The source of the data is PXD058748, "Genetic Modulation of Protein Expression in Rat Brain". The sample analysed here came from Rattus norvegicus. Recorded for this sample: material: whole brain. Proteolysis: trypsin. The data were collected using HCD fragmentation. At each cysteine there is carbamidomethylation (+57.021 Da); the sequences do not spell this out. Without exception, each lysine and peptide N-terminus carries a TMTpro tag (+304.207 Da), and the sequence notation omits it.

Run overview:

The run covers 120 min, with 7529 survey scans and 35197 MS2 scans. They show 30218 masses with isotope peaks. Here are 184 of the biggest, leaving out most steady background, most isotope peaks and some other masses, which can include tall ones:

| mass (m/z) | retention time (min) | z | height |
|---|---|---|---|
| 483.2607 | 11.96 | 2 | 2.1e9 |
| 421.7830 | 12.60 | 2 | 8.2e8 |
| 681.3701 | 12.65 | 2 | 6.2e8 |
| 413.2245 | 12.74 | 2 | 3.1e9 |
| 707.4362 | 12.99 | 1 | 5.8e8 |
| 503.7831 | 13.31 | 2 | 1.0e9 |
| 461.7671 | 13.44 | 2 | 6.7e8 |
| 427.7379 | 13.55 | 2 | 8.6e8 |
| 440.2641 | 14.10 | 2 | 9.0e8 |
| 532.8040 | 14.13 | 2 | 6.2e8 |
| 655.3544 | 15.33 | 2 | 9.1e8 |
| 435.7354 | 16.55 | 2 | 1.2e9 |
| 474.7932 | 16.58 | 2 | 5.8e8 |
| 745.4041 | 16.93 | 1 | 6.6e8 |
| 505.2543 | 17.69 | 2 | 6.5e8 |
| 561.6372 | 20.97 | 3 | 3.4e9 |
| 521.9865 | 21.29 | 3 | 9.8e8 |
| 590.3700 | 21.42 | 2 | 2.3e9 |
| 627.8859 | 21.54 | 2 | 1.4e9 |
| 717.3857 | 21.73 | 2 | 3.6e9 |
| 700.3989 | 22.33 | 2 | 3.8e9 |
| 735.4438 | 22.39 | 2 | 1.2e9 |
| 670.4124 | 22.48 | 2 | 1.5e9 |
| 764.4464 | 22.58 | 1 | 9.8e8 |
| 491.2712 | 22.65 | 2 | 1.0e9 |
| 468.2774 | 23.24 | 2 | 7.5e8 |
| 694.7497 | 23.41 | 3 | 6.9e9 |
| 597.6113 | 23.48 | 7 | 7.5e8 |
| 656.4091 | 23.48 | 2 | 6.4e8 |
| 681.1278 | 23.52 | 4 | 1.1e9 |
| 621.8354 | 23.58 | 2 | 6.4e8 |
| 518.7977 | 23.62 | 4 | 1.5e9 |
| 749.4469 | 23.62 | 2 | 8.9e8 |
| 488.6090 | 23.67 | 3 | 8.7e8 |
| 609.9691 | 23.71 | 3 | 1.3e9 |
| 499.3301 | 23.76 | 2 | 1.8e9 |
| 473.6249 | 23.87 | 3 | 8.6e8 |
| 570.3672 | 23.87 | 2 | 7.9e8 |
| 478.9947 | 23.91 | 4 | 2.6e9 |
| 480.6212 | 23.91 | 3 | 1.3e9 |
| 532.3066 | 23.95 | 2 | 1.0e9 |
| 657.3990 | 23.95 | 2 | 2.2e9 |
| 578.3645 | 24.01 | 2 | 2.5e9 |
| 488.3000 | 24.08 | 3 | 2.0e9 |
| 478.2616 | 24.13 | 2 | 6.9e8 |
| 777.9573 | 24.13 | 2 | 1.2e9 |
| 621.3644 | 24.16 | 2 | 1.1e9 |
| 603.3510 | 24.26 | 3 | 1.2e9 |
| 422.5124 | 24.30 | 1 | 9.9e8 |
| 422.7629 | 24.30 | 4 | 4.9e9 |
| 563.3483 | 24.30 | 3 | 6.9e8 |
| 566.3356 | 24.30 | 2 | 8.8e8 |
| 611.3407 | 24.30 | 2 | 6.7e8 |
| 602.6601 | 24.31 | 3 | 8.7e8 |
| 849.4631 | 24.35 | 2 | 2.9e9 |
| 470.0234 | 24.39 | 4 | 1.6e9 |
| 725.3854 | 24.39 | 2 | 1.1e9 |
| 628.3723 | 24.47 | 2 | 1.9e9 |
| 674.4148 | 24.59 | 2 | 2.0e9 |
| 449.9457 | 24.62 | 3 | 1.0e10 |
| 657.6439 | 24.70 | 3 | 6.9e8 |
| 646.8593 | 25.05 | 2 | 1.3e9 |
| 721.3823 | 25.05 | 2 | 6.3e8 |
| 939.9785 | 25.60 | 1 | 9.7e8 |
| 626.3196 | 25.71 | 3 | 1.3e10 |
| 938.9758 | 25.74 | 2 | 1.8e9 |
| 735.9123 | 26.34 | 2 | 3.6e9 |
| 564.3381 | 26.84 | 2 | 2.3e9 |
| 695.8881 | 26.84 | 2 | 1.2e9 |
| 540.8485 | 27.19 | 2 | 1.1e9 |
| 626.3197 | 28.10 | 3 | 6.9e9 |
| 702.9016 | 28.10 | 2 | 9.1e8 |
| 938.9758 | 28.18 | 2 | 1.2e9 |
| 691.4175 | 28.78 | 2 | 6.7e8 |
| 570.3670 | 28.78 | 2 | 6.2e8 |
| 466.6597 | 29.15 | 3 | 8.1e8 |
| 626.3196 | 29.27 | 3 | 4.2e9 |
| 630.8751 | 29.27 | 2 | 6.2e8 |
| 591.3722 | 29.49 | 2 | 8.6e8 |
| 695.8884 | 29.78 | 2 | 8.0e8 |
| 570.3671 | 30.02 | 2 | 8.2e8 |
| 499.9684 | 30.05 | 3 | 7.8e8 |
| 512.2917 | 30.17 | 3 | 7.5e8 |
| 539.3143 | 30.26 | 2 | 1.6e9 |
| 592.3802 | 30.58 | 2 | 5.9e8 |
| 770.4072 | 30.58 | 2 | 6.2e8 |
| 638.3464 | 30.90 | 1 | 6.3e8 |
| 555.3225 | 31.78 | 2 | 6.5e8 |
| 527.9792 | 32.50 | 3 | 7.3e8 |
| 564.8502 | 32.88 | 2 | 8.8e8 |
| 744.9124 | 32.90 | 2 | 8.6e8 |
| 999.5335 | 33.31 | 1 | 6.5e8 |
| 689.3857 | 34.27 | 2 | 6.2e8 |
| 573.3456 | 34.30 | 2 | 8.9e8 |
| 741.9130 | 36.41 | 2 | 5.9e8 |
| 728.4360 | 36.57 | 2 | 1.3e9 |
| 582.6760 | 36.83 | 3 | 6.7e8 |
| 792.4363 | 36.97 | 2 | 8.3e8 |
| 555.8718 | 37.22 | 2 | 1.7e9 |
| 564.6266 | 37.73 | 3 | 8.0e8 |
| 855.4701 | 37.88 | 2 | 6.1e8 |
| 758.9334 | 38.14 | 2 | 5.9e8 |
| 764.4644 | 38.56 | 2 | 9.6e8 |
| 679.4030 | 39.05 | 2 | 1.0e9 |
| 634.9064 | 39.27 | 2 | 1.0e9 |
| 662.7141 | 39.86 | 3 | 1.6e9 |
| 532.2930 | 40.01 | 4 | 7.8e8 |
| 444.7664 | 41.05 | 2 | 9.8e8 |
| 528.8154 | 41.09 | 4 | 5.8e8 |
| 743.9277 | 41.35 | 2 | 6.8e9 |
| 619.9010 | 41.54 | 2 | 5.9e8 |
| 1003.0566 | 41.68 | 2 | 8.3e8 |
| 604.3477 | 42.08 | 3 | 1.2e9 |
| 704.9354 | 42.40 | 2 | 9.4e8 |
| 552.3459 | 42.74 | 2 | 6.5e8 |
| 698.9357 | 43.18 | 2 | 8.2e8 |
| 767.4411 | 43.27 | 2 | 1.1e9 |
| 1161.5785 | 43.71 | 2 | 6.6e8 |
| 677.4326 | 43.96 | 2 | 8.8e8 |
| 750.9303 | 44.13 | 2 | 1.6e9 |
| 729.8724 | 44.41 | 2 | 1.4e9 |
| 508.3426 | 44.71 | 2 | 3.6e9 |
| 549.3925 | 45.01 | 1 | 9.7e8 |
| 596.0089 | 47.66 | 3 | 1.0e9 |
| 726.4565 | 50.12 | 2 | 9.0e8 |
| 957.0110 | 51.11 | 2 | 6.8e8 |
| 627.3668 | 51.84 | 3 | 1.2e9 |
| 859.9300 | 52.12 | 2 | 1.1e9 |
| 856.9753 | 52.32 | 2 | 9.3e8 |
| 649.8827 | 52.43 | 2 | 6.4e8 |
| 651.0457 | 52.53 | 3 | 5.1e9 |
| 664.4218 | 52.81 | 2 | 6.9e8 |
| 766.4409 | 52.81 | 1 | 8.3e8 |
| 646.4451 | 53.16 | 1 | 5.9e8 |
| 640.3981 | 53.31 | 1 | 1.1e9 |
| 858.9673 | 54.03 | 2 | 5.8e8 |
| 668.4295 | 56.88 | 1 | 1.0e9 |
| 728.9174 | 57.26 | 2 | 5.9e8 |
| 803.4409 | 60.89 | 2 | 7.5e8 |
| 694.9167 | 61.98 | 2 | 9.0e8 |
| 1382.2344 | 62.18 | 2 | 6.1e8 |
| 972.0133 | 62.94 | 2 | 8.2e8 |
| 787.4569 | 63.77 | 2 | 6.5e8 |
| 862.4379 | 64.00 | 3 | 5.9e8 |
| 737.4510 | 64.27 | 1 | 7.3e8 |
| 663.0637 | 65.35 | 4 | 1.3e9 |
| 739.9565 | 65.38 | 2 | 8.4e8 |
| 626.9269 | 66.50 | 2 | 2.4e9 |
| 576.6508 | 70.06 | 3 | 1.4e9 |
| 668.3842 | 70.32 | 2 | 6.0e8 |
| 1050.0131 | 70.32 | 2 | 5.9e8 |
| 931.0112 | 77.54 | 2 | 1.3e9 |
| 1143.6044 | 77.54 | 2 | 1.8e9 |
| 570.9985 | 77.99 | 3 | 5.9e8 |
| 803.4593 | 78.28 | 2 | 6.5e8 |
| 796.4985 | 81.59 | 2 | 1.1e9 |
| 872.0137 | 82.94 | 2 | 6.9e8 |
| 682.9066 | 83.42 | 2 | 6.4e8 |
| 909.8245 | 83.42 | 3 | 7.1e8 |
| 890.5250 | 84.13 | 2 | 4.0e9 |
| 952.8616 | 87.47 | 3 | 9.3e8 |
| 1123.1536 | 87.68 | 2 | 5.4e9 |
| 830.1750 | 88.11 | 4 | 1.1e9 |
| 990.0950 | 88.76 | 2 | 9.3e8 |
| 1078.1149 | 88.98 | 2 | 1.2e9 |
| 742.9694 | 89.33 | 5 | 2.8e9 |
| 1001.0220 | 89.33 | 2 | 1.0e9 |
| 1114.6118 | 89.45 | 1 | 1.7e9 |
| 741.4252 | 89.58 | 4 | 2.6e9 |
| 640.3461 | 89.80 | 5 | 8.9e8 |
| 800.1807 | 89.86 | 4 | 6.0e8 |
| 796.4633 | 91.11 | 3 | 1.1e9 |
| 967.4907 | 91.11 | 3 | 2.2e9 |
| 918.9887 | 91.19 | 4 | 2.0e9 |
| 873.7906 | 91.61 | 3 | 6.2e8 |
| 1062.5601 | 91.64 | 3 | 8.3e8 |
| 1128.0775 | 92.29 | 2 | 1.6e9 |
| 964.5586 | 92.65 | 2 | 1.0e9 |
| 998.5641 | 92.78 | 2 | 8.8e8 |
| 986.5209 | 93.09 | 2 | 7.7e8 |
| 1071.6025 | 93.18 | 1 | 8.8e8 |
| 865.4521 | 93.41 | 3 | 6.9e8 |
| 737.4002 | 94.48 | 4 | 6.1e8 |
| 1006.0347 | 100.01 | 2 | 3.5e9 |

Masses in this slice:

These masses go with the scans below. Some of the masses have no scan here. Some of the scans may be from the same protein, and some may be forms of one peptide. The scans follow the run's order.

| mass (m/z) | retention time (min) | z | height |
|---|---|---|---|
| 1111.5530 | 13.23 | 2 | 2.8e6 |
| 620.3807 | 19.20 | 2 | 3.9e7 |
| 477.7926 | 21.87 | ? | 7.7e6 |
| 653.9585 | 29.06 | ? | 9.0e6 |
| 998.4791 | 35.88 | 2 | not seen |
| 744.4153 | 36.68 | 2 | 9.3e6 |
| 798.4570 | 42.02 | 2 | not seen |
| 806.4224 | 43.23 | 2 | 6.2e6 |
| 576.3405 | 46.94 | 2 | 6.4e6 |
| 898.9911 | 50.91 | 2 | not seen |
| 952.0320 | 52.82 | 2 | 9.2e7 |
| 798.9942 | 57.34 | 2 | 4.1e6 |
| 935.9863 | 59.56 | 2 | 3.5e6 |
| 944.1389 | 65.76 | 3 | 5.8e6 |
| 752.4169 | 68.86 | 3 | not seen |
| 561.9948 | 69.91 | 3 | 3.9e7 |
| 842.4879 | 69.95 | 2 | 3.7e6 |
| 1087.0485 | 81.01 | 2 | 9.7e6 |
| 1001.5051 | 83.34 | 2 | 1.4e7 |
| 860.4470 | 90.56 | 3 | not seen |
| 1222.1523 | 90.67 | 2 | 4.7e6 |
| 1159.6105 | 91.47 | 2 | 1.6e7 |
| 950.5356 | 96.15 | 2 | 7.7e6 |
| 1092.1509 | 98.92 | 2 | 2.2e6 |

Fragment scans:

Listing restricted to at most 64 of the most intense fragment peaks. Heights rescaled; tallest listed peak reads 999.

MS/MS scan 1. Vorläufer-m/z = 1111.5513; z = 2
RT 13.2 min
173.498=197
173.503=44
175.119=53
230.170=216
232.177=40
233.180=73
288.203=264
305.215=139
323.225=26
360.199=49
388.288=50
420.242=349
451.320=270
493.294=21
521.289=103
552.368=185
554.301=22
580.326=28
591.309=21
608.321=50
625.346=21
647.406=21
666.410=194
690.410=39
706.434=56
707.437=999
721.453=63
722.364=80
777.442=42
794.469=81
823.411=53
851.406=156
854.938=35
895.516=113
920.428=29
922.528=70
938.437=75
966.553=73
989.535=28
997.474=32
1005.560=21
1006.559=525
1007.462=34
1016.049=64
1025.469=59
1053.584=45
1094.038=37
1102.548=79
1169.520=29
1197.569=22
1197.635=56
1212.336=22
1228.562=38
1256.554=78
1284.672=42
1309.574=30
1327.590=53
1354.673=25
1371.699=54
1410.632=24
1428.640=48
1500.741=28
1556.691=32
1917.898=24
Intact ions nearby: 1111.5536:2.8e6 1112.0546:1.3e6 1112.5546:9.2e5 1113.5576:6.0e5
Fragment ions: y1 +K = 451.320; y2 +T = 552.368; y3 +N = 666.410; y4 +Q = 794.469; y5 +T = 895.516; y6 +A = 966.553; y7 +S = 1053.584; y9 +SG = 1197.635; y10 +S = 1284.672; y11 +S = 1371.699; y12 +E = 1500.741; b1 +D = 420.242; b2 +T = 521.289; b3 +S = 608.321; b4 +N = 722.364; b5 +E = 851.406; b6 +S = 938.437; b7 +S = 1025.469; b9 +SG = 1169.520; b10 +S = 1256.554; b11 +A = 1327.590; b12 +T = 1428.640; b13 +Q = 1556.691; y4-NH3 = 777.442; y11-NH3 = 1354.673; b6-H2O = 920.428; b7-H2O = 1007.462; b11-H2O = 1309.574; b12-H2O = 1410.632; a2 = 493.294; a3 = 580.326; a5 = 823.411; a7 = 997.474; a10 = 1228.562; parent-H2O 2+ = 1102.548; cleaved tag = 305.215
Sequence: DTSNESSSGSATQNTK (prob. 0.99)
Protein: Muscarinic acetylcholine receptor M4 (Chrm4, P08485)

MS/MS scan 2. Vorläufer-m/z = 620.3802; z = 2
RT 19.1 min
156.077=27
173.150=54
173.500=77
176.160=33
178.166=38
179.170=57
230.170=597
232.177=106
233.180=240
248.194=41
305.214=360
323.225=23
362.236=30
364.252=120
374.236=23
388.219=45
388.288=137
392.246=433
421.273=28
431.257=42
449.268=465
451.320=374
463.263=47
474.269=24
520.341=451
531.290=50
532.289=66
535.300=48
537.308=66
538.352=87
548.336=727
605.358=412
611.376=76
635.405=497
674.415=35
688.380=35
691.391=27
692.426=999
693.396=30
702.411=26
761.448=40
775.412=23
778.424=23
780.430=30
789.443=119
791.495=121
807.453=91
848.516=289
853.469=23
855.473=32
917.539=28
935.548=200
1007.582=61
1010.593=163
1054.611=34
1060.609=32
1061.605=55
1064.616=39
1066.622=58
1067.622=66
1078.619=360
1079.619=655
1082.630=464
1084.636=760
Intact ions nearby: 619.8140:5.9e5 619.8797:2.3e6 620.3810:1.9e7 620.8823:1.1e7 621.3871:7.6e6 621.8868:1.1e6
Fragment ions: y1 +K = 451.320; y2 +S = 538.352; y3 +P = 635.405; y4 +G = 692.426; y5 +V = 791.495; y6 +G = 848.516; b1 +S = 392.246; b2 +G = 449.268; b3 +V = 548.336; b4 +G = 605.358; b5 +P = 702.411; b6 +S = 789.443; y4-H2O = 674.415; b2-H2O = 431.257; a1 = 364.252; a2 = 421.273; a3 = 520.341; a6 = 761.448; parent-H2O 2+ = 611.376; cleaved tag = 305.214
Sequence: SGVGPSK (prob. 0.99)
Protein: Gamma-aminobutyric acid type B receptor subunit 2 (Gabbr2, O88871)

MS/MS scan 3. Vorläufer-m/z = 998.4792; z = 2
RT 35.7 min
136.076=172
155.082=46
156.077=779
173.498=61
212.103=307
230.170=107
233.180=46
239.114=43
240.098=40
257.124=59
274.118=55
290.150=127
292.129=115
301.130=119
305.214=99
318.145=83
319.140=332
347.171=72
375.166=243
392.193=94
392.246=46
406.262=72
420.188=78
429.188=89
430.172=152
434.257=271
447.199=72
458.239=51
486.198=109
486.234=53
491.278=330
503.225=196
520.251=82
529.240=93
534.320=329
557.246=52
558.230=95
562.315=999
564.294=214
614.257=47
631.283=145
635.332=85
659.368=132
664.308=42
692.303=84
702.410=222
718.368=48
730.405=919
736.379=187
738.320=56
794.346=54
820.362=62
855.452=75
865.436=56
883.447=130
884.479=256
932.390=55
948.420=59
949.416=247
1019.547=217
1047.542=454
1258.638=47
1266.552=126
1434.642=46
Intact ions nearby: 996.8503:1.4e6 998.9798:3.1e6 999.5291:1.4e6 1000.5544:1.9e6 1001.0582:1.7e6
Fragment ions: y1 +H = 156.077; y2 +Y = 319.140; y3 +Q = 447.199; y5 +YQ = 738.320; y7 +PN = 949.416; y10 +PGY = 1266.552; y12 +PA = 1434.642; b1 +E = 434.257; b2 +G = 491.278; b3 +A = 562.315; b4 +P = 659.368; b5 +A = 730.405; b7 +PG = 884.479; b8 +Y = 1047.542; b10 +PN = 1258.638; y2-H2O = 301.130; y3-H2O = 429.188; y3-NH3 = 430.172; y4-H2O = 557.246; y4-NH3 = 558.230; y7-NH3 = 932.390; a1 = 406.262; a3 = 534.320; a5 = 702.410; a8 = 1019.547; int. PG = 155.082; int. PN = 212.103; int. QQ = 257.124; int. YQ = 292.129; int. PGY = 318.145; int. YPN = 375.166; int. YQQ = 420.188; int. PAPGY = 486.234; int. PNYQ = 503.225; int. PGYPN = 529.240; int. PNYQQ = 631.283; int. PGYPNY = 692.303; int. PNYQQY = 794.346; imm(Y) = 136.076; cleaved tag = 305.214
Sequence: EGAPAPGYPNYQQYH (prob. 0.99)
Protein: Translocase of inner mitochondrial membrane 17b (Timm17b, A0A8J8XD91)

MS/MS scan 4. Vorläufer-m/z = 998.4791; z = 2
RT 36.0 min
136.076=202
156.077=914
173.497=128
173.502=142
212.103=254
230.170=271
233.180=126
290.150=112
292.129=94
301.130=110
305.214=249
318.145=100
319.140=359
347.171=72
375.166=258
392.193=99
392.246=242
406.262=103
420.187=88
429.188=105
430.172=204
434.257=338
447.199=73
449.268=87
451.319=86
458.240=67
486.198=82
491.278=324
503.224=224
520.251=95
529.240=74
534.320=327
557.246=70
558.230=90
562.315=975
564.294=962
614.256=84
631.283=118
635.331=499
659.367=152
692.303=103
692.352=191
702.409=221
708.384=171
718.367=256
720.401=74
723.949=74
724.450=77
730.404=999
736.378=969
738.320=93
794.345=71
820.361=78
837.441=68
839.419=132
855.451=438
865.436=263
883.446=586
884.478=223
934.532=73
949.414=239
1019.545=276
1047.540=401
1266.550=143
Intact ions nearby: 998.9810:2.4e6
The same precursor as scan 3 and at about the same time. Recurring here: scan 3's b7, b8, y1, y2, y3, y5, y7 and y10.
Fragment ions: y1 +H = 156.077; y2 +Y = 319.140; y3 +Q = 447.199; y5 +YQ = 738.320; y7 +PN = 949.414; y10 +PGY = 1266.550; b1 +E = 434.257; b2 +G = 491.278; b3 +A = 562.315; b4 +P = 659.367; b5 +A = 730.404; b7 +PG = 884.478; b8 +Y = 1047.540; y2-H2O = 301.130; y3-H2O = 429.188; y3-NH3 = 430.172; y4-H2O = 557.246; y4-NH3 = 558.230; a1 = 406.262; a3 = 534.320; a5 = 702.409; a8 = 1019.545; int. PN = 212.103; int. YQ = 292.129; int. PGY = 318.145; int. YPN = 375.166; int. YQQ = 420.187; int. PNYQ = 503.224; int. PGYPN = 529.240; int. PNYQQ = 631.283; int. PGYPNY = 692.303; int. PNYQQY = 794.345; imm(Y) = 136.076; cleaved tag = 305.214
Sequence: EGAPAPGYPNYQQYH (prob. 0.99)
Protein: Translocase of inner mitochondrial membrane 17b (Timm17b, A0A8J8XD91)

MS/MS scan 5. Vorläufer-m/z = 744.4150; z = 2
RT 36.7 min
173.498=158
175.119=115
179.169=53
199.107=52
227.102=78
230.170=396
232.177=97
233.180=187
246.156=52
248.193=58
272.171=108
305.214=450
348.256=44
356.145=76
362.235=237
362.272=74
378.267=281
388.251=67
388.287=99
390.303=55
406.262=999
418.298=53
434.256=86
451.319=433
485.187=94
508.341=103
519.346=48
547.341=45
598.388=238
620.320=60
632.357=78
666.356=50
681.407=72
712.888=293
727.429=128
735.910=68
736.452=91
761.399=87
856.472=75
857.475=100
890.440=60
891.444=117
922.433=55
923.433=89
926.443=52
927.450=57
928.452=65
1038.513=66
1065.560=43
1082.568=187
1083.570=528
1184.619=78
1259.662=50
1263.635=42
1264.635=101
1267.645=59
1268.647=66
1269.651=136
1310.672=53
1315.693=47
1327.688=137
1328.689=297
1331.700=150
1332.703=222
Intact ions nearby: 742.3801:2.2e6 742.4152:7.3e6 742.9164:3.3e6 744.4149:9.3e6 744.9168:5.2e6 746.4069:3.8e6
Fragment ions: y1 +K = 451.319; y2 +F = 598.388; y3 +E = 727.429; y4 +E = 856.472; y6 +PE = 1082.568; b1 +T = 406.262; b3 +PE = 632.357; b4 +E = 761.399; b5 +E = 890.440; a1 = 378.267; int. PEE = 356.145; int. PEEE = 485.187; cleaved tag = 305.214
Sequence: TPEEEFK (prob. 0.98)
Protein: Collagen type XII alpha 1 chain (Col12a1, A0A0G2KAJ7)

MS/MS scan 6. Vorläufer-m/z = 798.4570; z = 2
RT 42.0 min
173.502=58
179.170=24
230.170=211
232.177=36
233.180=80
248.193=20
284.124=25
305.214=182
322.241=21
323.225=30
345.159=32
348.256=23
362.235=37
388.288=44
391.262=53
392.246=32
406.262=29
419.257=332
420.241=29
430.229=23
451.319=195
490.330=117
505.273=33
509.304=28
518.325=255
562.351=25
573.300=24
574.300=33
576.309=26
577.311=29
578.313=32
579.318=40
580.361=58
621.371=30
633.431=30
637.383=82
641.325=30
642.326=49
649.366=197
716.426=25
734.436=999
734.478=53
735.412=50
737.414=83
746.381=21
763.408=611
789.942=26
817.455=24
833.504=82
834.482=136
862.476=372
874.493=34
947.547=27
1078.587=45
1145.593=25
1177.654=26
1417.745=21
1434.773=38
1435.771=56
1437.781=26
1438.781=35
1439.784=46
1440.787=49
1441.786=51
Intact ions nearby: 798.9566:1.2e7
Fragment ions: y1 +K = 451.319; y2 +E = 580.361; y3 +G = 637.383; y4 +P = 734.436; y5 +V = 833.504; y6 +N = 947.547; y7 +M = 1078.587; y8 +V = 1177.654; b1 +N = 419.257; b2 +V = 518.325; b3 +M = 649.366; b4 +N = 763.408; b5 +V = 862.476; b8 +PGE = 1145.593; y2-H2O = 562.351; y4-H2O = 716.426; b4-NH3 = 746.381; a1 = 391.262; a2 = 490.330; a3 = 621.371; a4 = 735.412; a5 = 834.482; parent-NH3 2+ = 789.942; int. PGE = 284.124; int. VMN = 345.159; cleaved tag = 305.214
Sequence: NVMNVPGEK (prob. 0.99)
Protein: Protein phosphatase 1, regulatory subunit 13B (Ppp1r13b, A0ABK0LM46)

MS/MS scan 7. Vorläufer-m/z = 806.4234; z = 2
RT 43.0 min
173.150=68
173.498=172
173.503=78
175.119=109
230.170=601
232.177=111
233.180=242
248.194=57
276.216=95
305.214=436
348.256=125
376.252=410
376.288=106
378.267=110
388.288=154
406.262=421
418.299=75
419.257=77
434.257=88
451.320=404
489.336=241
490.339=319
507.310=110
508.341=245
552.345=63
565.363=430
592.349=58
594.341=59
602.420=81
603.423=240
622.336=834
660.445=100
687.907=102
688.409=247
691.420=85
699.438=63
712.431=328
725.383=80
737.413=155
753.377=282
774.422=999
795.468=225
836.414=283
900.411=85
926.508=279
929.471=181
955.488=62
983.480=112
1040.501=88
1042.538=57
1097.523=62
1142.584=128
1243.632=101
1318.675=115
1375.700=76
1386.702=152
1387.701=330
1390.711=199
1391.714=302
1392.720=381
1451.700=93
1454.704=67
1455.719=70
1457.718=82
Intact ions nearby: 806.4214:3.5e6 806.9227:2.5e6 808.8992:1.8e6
Fragment ions: y1 +K = 451.320; y2 +G = 508.341; y3 +G = 565.363; y4 +F = 712.431; b1 +T = 406.262; b2 +T = 507.310; b3 +D = 622.336; b4 +M = 753.377; b5 +M(ox) = 900.411; y5-CH4SO = 795.468; y6-CH4SO = 926.508; y8-CH4SO = 1142.584; b5-CH4SO = 836.414; b6-CH4SO = 983.480; b7-CH4SO = 1040.501; b8-CH4SO = 1097.523; a1 = 378.267; a3 = 594.341; a4 = 725.383; parent-CH4SO 2+ = 774.422; cleaved tag = 305.214
Sequence: TTDMM(ox)FGGK (prob. 0.98)
Protein: Adenosylhomocysteinase-like 2 (Ahcyl2, A0A8I6ABA9)

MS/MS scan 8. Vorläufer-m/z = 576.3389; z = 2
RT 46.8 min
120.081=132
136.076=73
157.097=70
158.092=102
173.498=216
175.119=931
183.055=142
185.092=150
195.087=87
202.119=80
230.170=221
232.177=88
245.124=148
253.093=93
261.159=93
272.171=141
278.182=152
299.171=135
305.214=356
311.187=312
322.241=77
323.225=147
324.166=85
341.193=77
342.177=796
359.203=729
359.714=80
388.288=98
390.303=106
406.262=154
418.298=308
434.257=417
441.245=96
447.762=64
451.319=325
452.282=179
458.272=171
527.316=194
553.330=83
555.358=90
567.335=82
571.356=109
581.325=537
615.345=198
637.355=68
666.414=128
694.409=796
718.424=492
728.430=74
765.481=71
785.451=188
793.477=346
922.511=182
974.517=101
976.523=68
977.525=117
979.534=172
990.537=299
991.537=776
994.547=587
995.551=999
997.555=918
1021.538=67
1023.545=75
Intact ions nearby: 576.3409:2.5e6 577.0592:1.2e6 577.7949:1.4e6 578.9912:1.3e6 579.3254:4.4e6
Fragment ions: y1 +R = 175.119; y3 +PS = 359.203; y4 +V = 458.272; y5 +L = 571.356; y6 +F = 718.424; y6 2+ = 359.714; b1 +E = 434.257; b2 +F = 581.325; b3 +L = 694.409; b4 +V = 793.477; y1-NH3 = 158.092; y2-NH3 = 245.124; y3-H2O = 341.193; y3-NH3 = 342.177; y4-NH3 = 441.245; a1 = 406.262; a2 = 553.330; a3 = 666.414; a4 = 765.481; parent-H2O 2+ = 567.335; int. PS-CO = 157.097; int. PS = 185.092; int. FL = 261.159; imm(F) = 120.081; cleaved tag = 305.214
Sequence: EFLVPSR (prob. 0.98)
Protein: Aspartate--tRNA ligase, mitochondrial (Dars2, Q3KRD0)

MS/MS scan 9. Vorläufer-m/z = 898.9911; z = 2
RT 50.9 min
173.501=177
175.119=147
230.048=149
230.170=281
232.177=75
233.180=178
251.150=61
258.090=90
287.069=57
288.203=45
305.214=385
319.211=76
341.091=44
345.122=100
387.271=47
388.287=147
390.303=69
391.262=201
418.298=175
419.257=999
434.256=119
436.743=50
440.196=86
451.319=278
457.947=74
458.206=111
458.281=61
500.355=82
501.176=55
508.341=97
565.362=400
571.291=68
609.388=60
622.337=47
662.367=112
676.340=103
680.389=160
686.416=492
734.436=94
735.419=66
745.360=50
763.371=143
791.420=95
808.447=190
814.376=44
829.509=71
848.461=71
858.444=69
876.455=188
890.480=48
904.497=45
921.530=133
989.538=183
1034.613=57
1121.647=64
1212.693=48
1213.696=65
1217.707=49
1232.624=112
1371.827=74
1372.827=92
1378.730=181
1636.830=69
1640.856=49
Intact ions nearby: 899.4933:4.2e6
Fragment ions: y1 +K = 451.319; y2 +N = 565.362; y3 +D = 680.389; y4 +Q = 808.447; y5 +I = 921.530; y6 +L = 1034.613; y7 +S = 1121.647; y9 +PC = 1378.730; b1 +N = 419.257; b3 +PC = 676.340; b4 +S = 763.371; b5 +L = 876.455; b6 +I = 989.538; b8 +QD = 1232.624; y4-NH3 = 791.420; y5-NH3 = 904.497; b4-H2O = 745.360; b5-H2O = 858.444; a1 = 391.262; a5 = 848.461; parent-NH3 2+ = 890.480; int. PC = 258.090; int. PCS = 345.122; int. PCSL = 458.206; int. PCSLI = 571.291; cleaved tag = 305.214
Sequence: NPCSLIQDNK (prob. 0.99)
Protein: Potassium channel tetramerisation domain containing 12b (Kctd12b, A0A8I6A7D3)

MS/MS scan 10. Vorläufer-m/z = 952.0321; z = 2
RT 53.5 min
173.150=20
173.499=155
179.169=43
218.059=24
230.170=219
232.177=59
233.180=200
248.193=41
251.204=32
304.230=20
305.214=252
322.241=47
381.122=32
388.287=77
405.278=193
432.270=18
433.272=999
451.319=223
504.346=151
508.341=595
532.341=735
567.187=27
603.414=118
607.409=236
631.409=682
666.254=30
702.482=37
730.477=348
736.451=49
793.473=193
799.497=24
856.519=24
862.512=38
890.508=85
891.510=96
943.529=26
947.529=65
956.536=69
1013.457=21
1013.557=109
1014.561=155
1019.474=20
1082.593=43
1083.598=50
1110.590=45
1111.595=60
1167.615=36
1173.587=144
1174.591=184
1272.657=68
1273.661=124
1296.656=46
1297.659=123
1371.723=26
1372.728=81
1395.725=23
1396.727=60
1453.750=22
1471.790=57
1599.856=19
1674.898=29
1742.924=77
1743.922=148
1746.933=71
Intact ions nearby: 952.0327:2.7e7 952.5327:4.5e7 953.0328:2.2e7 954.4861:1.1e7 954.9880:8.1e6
Fragment ions: y1 +K = 451.319; y2 +G = 508.341; y3 +V = 607.409; y4 +E = 736.451; y5 +G = 793.473; y6 +Y = 956.536; y7 +G = 1013.557; y8 +C = 1173.587; y9 +V = 1272.657; y10 +V = 1371.723; b1 +Q = 433.272; b2 +V = 532.341; b3 +V = 631.409; b4 +V = 730.477; b5 +C = 890.508; b6 +G = 947.529; b7 +Y = 1110.590; b8 +G = 1167.615; b9 +E = 1296.656; b10 +V = 1395.725; a1 = 405.278; a2 = 504.346; a3 = 603.414; a4 = 702.482; a5 = 862.512; a7 = 1082.593; int. CG = 218.059; int. CGY = 381.122; cleaved tag = 305.214; b5 isotope = 891.510; a7 isotope = 1083.598; b7 isotope = 1111.595; y8 isotope = 1174.591
Sequence: QVVVCGYGEVGK (prob. 0.99)
Protein: Adenosylhomocysteinase-like 2 (Ahcyl2, A0A8I6ABA9)

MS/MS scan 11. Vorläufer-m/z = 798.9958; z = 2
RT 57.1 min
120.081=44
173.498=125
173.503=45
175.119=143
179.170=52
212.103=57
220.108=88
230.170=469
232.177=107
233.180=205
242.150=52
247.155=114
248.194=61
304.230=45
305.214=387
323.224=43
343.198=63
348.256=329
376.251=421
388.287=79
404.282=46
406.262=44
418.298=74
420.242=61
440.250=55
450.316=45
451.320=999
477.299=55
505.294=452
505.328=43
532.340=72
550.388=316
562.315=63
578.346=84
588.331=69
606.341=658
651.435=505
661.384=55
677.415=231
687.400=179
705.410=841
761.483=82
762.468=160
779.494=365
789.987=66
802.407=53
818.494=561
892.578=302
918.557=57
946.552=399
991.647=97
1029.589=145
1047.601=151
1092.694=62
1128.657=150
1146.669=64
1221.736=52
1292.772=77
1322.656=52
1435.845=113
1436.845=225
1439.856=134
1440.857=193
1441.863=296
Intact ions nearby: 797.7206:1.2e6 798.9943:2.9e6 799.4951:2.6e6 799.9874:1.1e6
Fragment ions: y1 +K = 451.320; y2 +V = 550.388; y3 +T = 651.435; y4 +Q = 779.494; y5 +I = 892.578; y6 +V = 991.647; y7 +T = 1092.694; y8 +E = 1221.736; b1 +A = 376.251; b2 +E = 505.294; b3 +T = 606.341; b4 +V = 705.410; b5 +I = 818.494; b6 +Q = 946.552; b7 +T = 1047.601; b8 +V = 1146.669; y4-H2O = 761.483; y4-NH3 = 762.468; b3-H2O = 588.331; b4-H2O = 687.400; b7-H2O = 1029.589; b8-H2O = 1128.657; a1 = 348.256; a2 = 477.299; a3 = 578.346; a4 = 677.415; a6 = 918.557; parent-H2O 2+ = 789.987; int. IQ = 242.150; int. IQT = 343.198; cleaved tag = 305.214
Sequence: AETVIQTVK (prob. 0.99)
Protein: DOP1 leucine zipper like protein A (Dop1a, D4A0Y2)

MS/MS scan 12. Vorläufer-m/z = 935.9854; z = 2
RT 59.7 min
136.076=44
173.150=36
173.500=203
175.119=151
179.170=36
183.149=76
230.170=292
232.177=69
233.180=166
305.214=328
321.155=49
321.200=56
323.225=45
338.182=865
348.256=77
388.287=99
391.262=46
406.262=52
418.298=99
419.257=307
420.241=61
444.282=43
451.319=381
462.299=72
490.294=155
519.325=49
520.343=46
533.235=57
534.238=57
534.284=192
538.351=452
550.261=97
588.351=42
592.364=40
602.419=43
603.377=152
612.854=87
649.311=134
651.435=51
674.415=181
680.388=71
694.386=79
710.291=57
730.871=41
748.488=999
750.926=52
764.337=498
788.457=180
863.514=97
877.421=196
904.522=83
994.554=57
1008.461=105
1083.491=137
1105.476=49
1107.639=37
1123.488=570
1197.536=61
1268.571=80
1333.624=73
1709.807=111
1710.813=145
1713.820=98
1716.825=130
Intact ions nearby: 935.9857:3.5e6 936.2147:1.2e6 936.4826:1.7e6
Fragment ions: y1 +K = 451.319; y2 +S = 538.351; y3 +I = 651.435; y4 +P = 748.488; y5 +D = 863.514; y6 +M = 994.554; y7 +I = 1107.639; b1 +N = 419.257; b2 +D = 534.284; b3 +D = 649.311; b4 +D = 764.337; b5 +I = 877.421; b6 +M = 1008.461; b7 +D = 1123.488; b9 +PI = 1333.624; y2-H2O = 520.343; b7-H2O = 1105.476; a1 = 391.262; cleaved tag = 305.214
Sequence: NDDDIMDPISK (prob. 0.99)
Protein: SMEK homolog 1 (Ppp4r3a, A0A8I6AS21)
Likely co-fragmented peptide: NALANPLYCPDYR (2+, m/z 935.97): y1 = 175.119; y2 = 338.182; b2 = 490.294; y4 = 550.261; b3 = 603.377; b4 = 674.415; y5 = 710.291; b5 = 788.457; y8 = 1083.491; y9 = 1197.536; y10 = 1268.571

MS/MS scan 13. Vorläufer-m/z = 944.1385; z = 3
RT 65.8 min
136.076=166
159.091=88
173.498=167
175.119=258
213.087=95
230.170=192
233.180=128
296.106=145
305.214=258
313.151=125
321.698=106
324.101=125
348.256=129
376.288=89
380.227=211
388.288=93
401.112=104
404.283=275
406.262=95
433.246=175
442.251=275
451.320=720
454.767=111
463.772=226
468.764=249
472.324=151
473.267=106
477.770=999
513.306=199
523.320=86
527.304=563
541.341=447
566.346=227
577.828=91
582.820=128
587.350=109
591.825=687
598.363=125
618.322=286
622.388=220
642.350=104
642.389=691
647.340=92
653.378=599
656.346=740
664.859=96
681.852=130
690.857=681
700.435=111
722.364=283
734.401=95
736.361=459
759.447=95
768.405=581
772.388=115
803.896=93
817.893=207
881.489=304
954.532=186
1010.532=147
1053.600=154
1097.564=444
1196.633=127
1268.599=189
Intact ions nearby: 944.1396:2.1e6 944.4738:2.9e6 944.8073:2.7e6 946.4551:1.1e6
Fragment ions: y1 +K = 451.320; y2 +D = 566.346; y3 +S = 653.378; y4 +D = 768.405; y5 +L = 881.489; y6 +E = 1010.532; y7 +S = 1097.564; y8 +V = 1196.633; b1 +V = 404.283; b2 +H = 541.341; b3 +T = 642.389; b3 2+ = 321.698; b6 2+ +PSG = 442.251; b7 +A = 954.532; b7 2+ = 477.770; b8 +V = 1053.600; b8 2+ = 527.304; b9 2+ +E = 591.825; b10 2+ +E = 656.346; b11 2+ +C = 736.361; b12 2+ +Y = 817.893; b6-H2O 2+ = 433.246; b7-H2O 2+ = 468.764; b9-H2O 2+ = 582.820; b10-H2O 2+ = 647.340; a1 = 376.288; int. CY-CO = 296.106; int. PSGA = 313.151; int. CY = 324.101; imm(Y) = 136.076; cleaved tag = 305.214
Sequence: VHTPSGAVEECYVSELDSDK (prob. 0.99)
Protein: Filamin-C (Flnc, D3ZHA0)

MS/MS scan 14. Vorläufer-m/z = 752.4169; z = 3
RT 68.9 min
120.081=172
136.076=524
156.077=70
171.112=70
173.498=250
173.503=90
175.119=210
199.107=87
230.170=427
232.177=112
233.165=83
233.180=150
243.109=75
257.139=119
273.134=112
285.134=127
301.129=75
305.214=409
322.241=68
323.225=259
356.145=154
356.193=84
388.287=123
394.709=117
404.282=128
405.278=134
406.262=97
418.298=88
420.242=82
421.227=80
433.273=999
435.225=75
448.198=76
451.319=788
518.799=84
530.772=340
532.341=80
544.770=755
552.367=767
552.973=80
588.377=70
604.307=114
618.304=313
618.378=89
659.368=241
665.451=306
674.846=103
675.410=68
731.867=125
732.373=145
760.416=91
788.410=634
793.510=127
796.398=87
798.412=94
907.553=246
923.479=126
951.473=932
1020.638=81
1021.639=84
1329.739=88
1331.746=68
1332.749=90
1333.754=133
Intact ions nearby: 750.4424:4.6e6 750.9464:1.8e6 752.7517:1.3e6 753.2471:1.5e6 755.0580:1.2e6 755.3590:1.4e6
Fragment ions: y1 +K = 451.319; y2 +T = 552.367; y3 +I = 665.451; y4 +Q = 793.510; y5 +N = 907.553; y6 +L = 1020.638; b1 +Q = 433.273; b3 +PE = 659.368; b4 +E = 788.410; b5 +Y = 951.473; b6 2+ +H = 544.770; b7 2+ +F = 618.304; b8 2+ +L = 674.846; b9 2+ +N = 731.867; a1 = 405.278; a4 = 760.416; a5 = 923.479; int. NQ = 243.109; int. HF-CO = 257.139; int. YH-CO = 273.134; int. HF = 285.134; int. YH = 301.129; int. PEE = 356.145; int. LNQ = 356.193; int. YHF = 448.198; imm(F) = 120.081; imm(Y) = 136.076; cleaved tag = 305.214; b9 2+ isotope = 732.373; y6 isotope = 1021.639
Sequence: QPEEYHFLNQITK (prob. 0.99)
Protein: Unconventional myosin-IXa (Myo9a, Q9Z1N3)

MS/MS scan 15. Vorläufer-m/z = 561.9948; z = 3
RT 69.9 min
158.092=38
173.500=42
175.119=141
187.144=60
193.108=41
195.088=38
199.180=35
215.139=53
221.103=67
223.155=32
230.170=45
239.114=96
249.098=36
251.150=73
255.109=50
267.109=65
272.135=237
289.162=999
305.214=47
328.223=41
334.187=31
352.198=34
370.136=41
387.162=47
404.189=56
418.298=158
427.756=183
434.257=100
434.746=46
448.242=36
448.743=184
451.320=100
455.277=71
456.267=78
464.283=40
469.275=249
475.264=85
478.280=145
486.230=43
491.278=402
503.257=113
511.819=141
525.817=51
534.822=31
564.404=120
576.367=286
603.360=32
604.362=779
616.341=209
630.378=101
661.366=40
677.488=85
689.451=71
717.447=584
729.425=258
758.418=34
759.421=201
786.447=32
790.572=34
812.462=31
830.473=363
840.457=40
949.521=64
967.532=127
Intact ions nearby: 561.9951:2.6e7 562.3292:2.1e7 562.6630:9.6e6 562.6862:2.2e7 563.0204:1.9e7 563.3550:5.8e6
Fragment ions: y1 +R = 175.119; y2 +N = 289.162; y3 +D = 404.189; y4 +V = 503.257; y5 +I = 616.341; y6 +L = 729.425; y7 +T = 830.473; y8 +H = 967.532; b1 +E = 434.257; b2 +G = 491.278; b3 +I = 604.362; b4 +I = 717.447; b5 2+ +H = 427.756; b6 2+ +T = 478.280; b7 2+ +L = 534.822; y1-NH3 = 158.092; y2-NH3 = 272.135; y3-NH3 = 387.162; y4-NH3 = 486.230; y7-H2O = 812.462; y8-H2O = 949.521; y8-H2O 2+ = 475.264; b6-H2O 2+ = 469.275; b7-H2O 2+ = 525.817; a3 = 576.367; a4 = 689.451; int. TL-CO = 187.144; int. TL = 215.139; int. HT-H2O = 221.103; int. IH-CO = 223.155; int. HT = 239.114; int. IH = 251.150; int. TLI = 328.223; int. IHT-H2O = 334.187; int. IHT = 352.198; cleaved tag = 305.214
Sequence: EGIIHTLIVDNR (prob. 0.99)
Protein: Fas apoptotic inhibitory molecule 1 (Faim, Q8R5H8)

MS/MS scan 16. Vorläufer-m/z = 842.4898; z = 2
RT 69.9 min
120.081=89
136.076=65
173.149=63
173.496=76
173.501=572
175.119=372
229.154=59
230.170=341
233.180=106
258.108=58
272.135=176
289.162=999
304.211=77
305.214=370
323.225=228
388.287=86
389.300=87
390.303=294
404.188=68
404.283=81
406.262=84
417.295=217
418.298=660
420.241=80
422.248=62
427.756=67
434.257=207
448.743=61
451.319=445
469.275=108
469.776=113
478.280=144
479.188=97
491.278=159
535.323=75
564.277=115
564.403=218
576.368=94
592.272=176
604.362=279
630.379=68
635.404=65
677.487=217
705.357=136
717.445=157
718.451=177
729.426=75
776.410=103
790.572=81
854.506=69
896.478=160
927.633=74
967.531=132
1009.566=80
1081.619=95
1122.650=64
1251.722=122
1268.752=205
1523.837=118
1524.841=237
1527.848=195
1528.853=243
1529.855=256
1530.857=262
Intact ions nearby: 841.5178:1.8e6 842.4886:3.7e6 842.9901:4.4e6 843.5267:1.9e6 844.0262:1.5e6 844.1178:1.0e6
Same neutral mass as scan 15, in a different charge state and at about the same time. Shared peaks include scan 15's b3, b4, b6 2+, y1, y2, y3, y6 and y8.
Fragment ions: y1 +R = 175.119; y2 +N = 289.162; y3 +D = 404.188; y6 +LIV = 729.426; y8 +HT = 967.531; b1 +E = 434.257; b2 +G = 491.278; b3 +I = 604.362; b4 +I = 717.445; b5 +H = 854.506; b6 2+ +T = 478.280; y2-NH3 = 272.135; b6-H2O 2+ = 469.275; a1 = 406.262; a3 = 576.368; cleaved tag = 305.214; b6-H2O 2+ isotope = 469.776
Sequence: EGIIHTLIVDNR (prob. 0.99)
Protein: Fas apoptotic inhibitory molecule 1 (Faim, Q8R5H8)

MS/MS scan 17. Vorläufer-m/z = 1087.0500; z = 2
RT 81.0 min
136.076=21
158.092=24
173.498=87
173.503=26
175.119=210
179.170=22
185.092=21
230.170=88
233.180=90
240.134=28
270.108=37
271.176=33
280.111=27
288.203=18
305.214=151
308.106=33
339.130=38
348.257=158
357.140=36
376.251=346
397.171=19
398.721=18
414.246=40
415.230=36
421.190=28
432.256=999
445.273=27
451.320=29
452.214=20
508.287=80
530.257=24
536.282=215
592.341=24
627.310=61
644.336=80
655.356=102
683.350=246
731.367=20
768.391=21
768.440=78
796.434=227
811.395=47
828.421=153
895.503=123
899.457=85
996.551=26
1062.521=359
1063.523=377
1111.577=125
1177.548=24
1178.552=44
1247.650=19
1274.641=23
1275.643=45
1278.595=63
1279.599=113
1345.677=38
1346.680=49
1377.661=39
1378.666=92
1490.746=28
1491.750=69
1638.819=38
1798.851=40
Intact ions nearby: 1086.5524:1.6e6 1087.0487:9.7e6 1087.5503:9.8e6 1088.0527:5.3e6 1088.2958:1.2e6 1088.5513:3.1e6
Fragment ions: y1 +R = 175.119; y2 +I = 288.203; y4 +GS = 432.256; y6 +PD = 644.336; y7 +S = 731.367; y8 +P = 828.421; y9 +A = 899.457; y10 +Y = 1062.521; y11 +D = 1177.548; y12 +T = 1278.595; y13 +V = 1377.661; y14 +L = 1490.746; b1 +A = 376.251; b2 +C = 536.282; b3 +F = 683.350; b4 +L = 796.434; b5 +V = 895.503; b6 +T = 996.551; b7 +D = 1111.577; b8 +Y = 1274.641; b9 +A = 1345.677; b14 = 1798.851; y1-NH3 = 158.092; y2-NH3 = 271.176; y4-H2O = 414.246; y4-NH3 = 415.230; y5-NH3 = 530.257; y6-NH3 = 627.310; y8-NH3 = 811.395; a1 = 348.257; a2 = 508.287; a3 = 655.356; a4 = 768.440; int. PS = 185.092; int. PDG = 270.108; int. CF-CO = 280.111; int. CF = 308.106; int. SPDG = 357.140; int. PSPD = 397.171; int. CFL = 421.190; imm(Y) = 136.076; cleaved tag = 305.214; y10 isotope = 1063.523; b9 isotope = 1346.680
Sequence: ACFLVTDYAPSPDGSIR (prob. 0.99)
Protein: Voltage-gated potassium channel KCNC3 (Kcnc3, Q01956)

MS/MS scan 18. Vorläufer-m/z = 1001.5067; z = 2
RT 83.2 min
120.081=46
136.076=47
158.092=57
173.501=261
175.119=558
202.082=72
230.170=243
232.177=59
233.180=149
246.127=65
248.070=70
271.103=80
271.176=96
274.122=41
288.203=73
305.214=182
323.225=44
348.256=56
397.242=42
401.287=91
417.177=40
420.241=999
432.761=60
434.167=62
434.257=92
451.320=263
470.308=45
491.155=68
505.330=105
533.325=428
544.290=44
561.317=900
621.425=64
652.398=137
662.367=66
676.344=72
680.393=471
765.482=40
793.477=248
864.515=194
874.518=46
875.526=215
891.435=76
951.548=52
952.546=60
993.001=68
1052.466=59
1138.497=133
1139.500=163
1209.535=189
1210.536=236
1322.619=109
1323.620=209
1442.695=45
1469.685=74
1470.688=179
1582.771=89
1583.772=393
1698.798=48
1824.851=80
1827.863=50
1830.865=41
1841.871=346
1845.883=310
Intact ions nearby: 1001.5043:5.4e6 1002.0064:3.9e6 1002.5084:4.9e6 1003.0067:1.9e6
Fragment ions: y1 +R = 175.119; y2 +I = 288.203; y3 +L = 401.287; y4 +C = 561.317; y5 +D = 676.344; y7 +SQ = 891.435; y9 +SC = 1138.497; y10 +A = 1209.535; y11 +L = 1322.619; y12 +F = 1469.685; y13 +L = 1582.771; b1 +D = 420.241; b2 +L = 533.325; b3 +F = 680.393; b4 +L = 793.477; b5 +A = 864.515; b6 +S = 951.548; y1-NH3 = 158.092; y2-NH3 = 271.176; y4-NH3 = 544.290; a2 = 505.330; a3 = 652.398; a4 = 765.482; parent-NH3 2+ = 993.001; int. CL-CO = 246.127; int. SC = 248.070; int. CL = 274.122; int. CSQD = 491.155; imm(F) = 120.081; cleaved tag = 305.214; b6 isotope = 952.546; y9 isotope = 1139.500; y10 isotope = 1210.536
Sequence: DLFLASCSQDCLIR (prob. 0.99)
Protein: Elongator complex protein 2 (Elp2, Q496Z0)

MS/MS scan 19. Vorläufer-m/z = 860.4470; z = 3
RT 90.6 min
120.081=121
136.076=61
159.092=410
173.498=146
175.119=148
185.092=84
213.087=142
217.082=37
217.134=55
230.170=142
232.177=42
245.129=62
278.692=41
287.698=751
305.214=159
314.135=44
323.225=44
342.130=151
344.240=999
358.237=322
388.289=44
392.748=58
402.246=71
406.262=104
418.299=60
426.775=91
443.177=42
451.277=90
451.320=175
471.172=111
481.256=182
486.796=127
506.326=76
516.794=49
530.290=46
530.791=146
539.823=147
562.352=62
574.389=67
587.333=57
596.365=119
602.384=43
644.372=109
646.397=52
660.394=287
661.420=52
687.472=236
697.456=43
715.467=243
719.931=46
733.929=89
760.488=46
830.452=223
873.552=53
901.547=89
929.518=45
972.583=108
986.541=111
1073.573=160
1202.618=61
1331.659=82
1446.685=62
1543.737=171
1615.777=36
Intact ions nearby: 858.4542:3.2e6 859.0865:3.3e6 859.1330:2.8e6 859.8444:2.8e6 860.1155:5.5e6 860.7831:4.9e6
Fragment ions: y1 +R = 175.119; y3 +QV = 402.246; y5 +LE = 644.372; y6 +W = 830.452; y7 +V = 929.518; y8 +G = 986.541; y9 +S = 1073.573; y10 +E = 1202.618; y11 +E = 1331.659; y12 +D = 1446.685; y13 +P = 1543.737; b1 +T = 406.262; b3-CH4SO = 602.384; b4-CH4SO = 715.467; b5-CH4SO = 901.547; b6-CH4SO = 972.583; int. PDE = 342.130; int. PDEE = 471.172; imm(W) = 159.092; cleaved tag = 305.214
Sequence: TM(ox)ILWAPDEESGVWLEQVR (prob. 0.90)
Protein: Elongator complex protein 2 (Elp2, Q496Z0)

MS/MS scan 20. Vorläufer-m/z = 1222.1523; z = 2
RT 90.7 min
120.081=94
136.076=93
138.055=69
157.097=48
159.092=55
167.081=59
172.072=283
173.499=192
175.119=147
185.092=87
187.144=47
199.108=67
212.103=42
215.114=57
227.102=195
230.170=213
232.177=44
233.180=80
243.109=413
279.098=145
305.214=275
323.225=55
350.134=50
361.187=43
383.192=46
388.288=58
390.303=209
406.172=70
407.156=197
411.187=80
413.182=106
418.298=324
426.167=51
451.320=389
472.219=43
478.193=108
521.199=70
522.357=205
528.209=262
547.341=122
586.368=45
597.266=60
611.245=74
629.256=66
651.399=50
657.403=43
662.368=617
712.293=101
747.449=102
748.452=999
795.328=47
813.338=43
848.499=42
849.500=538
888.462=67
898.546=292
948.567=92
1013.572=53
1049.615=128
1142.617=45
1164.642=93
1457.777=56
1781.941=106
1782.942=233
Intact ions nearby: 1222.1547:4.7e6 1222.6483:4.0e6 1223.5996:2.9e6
Fragment ions: y1 +R = 175.119; y5 = 586.368; y6 +A = 657.403; y8 +IQ = 898.546; y9 +D = 1013.572; y10 +E = 1142.617; y16 = 1781.941; b1 +I = 418.298; b2 +E = 547.341; b3 +D = 662.368; b5 +PE = 888.462; a1 = 390.303; cleaved tag = 305.214
Sequence: IEDPEVNSIEDIQAGQLLR (prob. 0.99)
Protein: Protein RRP5 homolog (Pdcd11, D3ZNI3)

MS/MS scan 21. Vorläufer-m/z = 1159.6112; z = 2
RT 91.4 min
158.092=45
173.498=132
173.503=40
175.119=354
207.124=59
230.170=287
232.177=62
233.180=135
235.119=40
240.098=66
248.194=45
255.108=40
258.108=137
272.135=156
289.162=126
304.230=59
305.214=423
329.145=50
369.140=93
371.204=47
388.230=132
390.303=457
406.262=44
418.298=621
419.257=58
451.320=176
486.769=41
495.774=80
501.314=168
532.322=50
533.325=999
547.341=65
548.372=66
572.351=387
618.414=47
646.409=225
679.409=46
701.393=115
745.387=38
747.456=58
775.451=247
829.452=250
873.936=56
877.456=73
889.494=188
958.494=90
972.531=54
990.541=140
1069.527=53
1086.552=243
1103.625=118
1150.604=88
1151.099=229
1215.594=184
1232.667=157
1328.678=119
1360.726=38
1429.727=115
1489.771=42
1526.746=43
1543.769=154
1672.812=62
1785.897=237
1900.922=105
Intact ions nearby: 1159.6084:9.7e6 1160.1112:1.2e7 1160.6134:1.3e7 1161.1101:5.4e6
Fragment ions: y1 +R = 175.119; y2 +N = 289.162; y3 +V = 388.230; y4 +L = 501.314; y5 +A = 572.351; y6 +E = 701.393; y7 +Q = 829.452; y8 +E = 958.494; y9 +Q = 1086.552; y10 +E = 1215.594; y11 +L = 1328.678; y12 +T = 1429.727; y13 +N = 1543.769; y14 +E = 1672.812; y15 +L = 1785.897; y16 +D = 1900.922; b1 +I = 418.298; b2 +D = 533.325; b3 +L = 646.409; b4 +E = 775.451; b5 +N = 889.494; b6 +T = 990.541; b7 +L = 1103.625; b8 +E = 1232.667; b9 +Q = 1360.726; b10 +E = 1489.771; y1-NH3 = 158.092; y2-NH3 = 272.135; y3-NH3 = 371.204; y9-NH3 = 1069.527; y13-NH3 = 1526.746; b6-H2O = 972.531; a1 = 390.303; a3 = 618.414; a4 = 747.456; parent-H2O 2+ = 1150.604; parent-NH3 2+ = 1151.099; int. EQ-H2O = 240.098; int. EQ = 258.108; int. QEA = 329.145; cleaved tag = 305.214
Sequence: IDLENTLEQEQEALVNR (prob. 0.99)
Protein: Coiled-coil domain containing 6 (Ccdc6, D4AEK9)

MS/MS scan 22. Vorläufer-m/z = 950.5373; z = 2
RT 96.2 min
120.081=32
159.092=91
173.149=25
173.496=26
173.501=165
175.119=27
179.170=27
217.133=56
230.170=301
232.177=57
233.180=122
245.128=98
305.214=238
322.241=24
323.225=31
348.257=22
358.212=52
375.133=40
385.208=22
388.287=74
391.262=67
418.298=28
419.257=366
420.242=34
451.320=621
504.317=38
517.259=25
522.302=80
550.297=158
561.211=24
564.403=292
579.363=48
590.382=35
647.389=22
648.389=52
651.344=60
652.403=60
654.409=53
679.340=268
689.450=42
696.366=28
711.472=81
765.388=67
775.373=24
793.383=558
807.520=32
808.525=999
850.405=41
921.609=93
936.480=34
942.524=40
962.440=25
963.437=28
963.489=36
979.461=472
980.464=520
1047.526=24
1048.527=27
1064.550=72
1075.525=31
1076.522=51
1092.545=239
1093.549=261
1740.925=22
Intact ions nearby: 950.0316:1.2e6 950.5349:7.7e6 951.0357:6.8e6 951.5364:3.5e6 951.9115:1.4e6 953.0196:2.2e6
Fragment ions: y1 +K = 451.320; y2 +L = 564.403; y3 +F = 711.472; y4 +P = 808.525; y5 +I = 921.609; b1 +N = 419.257; b2 +M = 550.297; b3 +E = 679.340; b4 +N = 793.383; b5 +W = 979.461; b6 +I = 1092.545; b4-H2O = 775.373; b5-NH3 = 962.440; b6-NH3 = 1075.525; a1 = 391.262; a2 = 522.302; a3 = 651.344; a4 = 765.388; a6 = 1064.550; int. PF-CO = 217.133; int. PF = 245.128; int. IPF = 358.212; int. MEN = 375.133; int. MENW = 561.211; imm(F) = 120.081; imm(W) = 159.092; cleaved tag = 305.214; b5-NH3 isotope = 963.437; b5 isotope = 980.464; b6 isotope = 1093.549
Sequence: NMENWIPFLK (prob. 0.99)
Protein: Bifunctional epoxide hydrolase 2 (Ephx2, P80299)

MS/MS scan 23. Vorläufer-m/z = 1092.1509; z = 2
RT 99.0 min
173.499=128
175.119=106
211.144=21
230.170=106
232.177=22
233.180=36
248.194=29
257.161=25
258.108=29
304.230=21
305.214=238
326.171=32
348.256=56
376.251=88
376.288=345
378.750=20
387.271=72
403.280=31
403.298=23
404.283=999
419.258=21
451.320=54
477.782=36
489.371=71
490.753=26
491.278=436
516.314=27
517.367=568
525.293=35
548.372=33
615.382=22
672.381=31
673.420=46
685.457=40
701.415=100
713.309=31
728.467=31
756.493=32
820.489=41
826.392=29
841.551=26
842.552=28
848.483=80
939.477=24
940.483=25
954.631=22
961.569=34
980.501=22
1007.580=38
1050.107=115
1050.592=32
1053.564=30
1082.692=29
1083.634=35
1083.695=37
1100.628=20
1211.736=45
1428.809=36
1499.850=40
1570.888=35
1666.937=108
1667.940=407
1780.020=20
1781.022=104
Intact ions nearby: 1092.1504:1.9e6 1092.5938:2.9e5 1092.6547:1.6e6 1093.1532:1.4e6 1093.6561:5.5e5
Fragment ions: y1 +R = 175.119; y3 +LV = 387.271; y4 +E = 516.314; y5 +V = 615.382; y6 +L = 728.467; y7 +L = 841.551; y8 +L = 954.631; y9 +Q = 1082.692; y10 +E = 1211.736; y15 = 1666.937; y16 +I = 1780.020; b1 +V = 404.283; b2 +I = 517.367; b4 +PA = 685.457; b5 +A = 756.493; y2-NH3 = 257.161; a1 = 376.288; a2 = 489.371; parent-NH3 2+ = 1083.634; int. IP = 211.144; int. EQ = 258.108; cleaved tag = 305.214; y7 isotope = 842.552; y9 isotope = 1083.695
Sequence: VIPAASEEQLLLVELVR (prob. 0.99)
Protein: DOP1 leucine zipper like protein A (Dop1a, D4A0Y2)

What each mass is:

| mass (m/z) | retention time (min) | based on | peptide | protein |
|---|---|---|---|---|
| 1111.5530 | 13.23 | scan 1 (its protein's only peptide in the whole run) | DTSNESSSGSATQNTK | Chrm4 (rests on one peptide) |
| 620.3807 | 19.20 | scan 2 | SGVGPSK | Gabbr2 |
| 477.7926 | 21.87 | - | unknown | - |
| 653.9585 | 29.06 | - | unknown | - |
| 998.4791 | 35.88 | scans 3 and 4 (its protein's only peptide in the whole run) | EGAPAPGYPNYQQYH | Timm17b (rests on one peptide) |
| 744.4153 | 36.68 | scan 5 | TPEEEFK | Col12a1 |
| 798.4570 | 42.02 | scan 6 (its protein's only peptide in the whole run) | NVMNVPGEK | Ppp1r13b (rests on one peptide) |
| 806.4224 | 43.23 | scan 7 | TTDMM(ox)FGGK | Ahcyl2 |
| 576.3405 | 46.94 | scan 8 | EFLVPSR | Dars2 |
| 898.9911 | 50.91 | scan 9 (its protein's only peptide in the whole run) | NPCSLIQDNK | Kctd12b (rests on one peptide) |
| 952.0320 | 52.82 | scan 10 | QVVVCGYGEVGK | Ahcyl2 |
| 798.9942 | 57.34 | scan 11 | AETVIQTVK | Dop1a |
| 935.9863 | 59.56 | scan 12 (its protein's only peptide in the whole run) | NDDDIMDPISK | Ppp4r3a (rests on one peptide) |
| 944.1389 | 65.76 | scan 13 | VHTPSGAVEECYVSELDSDK | Flnc |
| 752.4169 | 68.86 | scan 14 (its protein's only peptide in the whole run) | QPEEYHFLNQITK | Myo9a (rests on one peptide) |
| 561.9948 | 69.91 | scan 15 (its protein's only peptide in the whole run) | EGIIHTLIVDNR | Faim (rests on one peptide) |
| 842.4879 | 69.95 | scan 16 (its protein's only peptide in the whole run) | EGIIHTLIVDNR | Faim (rests on one peptide) |
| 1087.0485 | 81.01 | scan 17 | ACFLVTDYAPSPDGSIR | Kcnc3 |
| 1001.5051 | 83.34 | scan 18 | DLFLASCSQDCLIR | Elp2 |
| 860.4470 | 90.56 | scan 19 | TM(ox)ILWAPDEESGVWLEQVR | Elp2 |
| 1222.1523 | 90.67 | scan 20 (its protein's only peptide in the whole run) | IEDPEVNSIEDIQAGQLLR | Pdcd11 (rests on one peptide) |
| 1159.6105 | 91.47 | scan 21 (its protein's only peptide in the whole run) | IDLENTLEQEQEALVNR | Ccdc6 (rests on one peptide) |
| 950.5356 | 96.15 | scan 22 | NMENWIPFLK | Ephx2 |
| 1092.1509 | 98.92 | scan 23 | VIPAASEEQLLLVELVR | Dop1a |

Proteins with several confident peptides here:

- Scans 7 and 10: 2 peptides of Adenosylhomocysteinase-like 2 (Ahcyl2, A0A8I6ABA9). These scans cover residues 423-443 of its 649 residues.
- Scans 11 and 23: 2 peptides of DOP1 leucine zipper like protein A (Dop1a, D4A0Y2). These scans cover residues 1835-1851 and 1858-1866 of its 2469 residues.
- Scans 18 and 19: 2 peptides of Elongator complex protein 2 (Elp2, Q496Z0). These scans cover residues 221-234 and 314-332 of its 821 residues.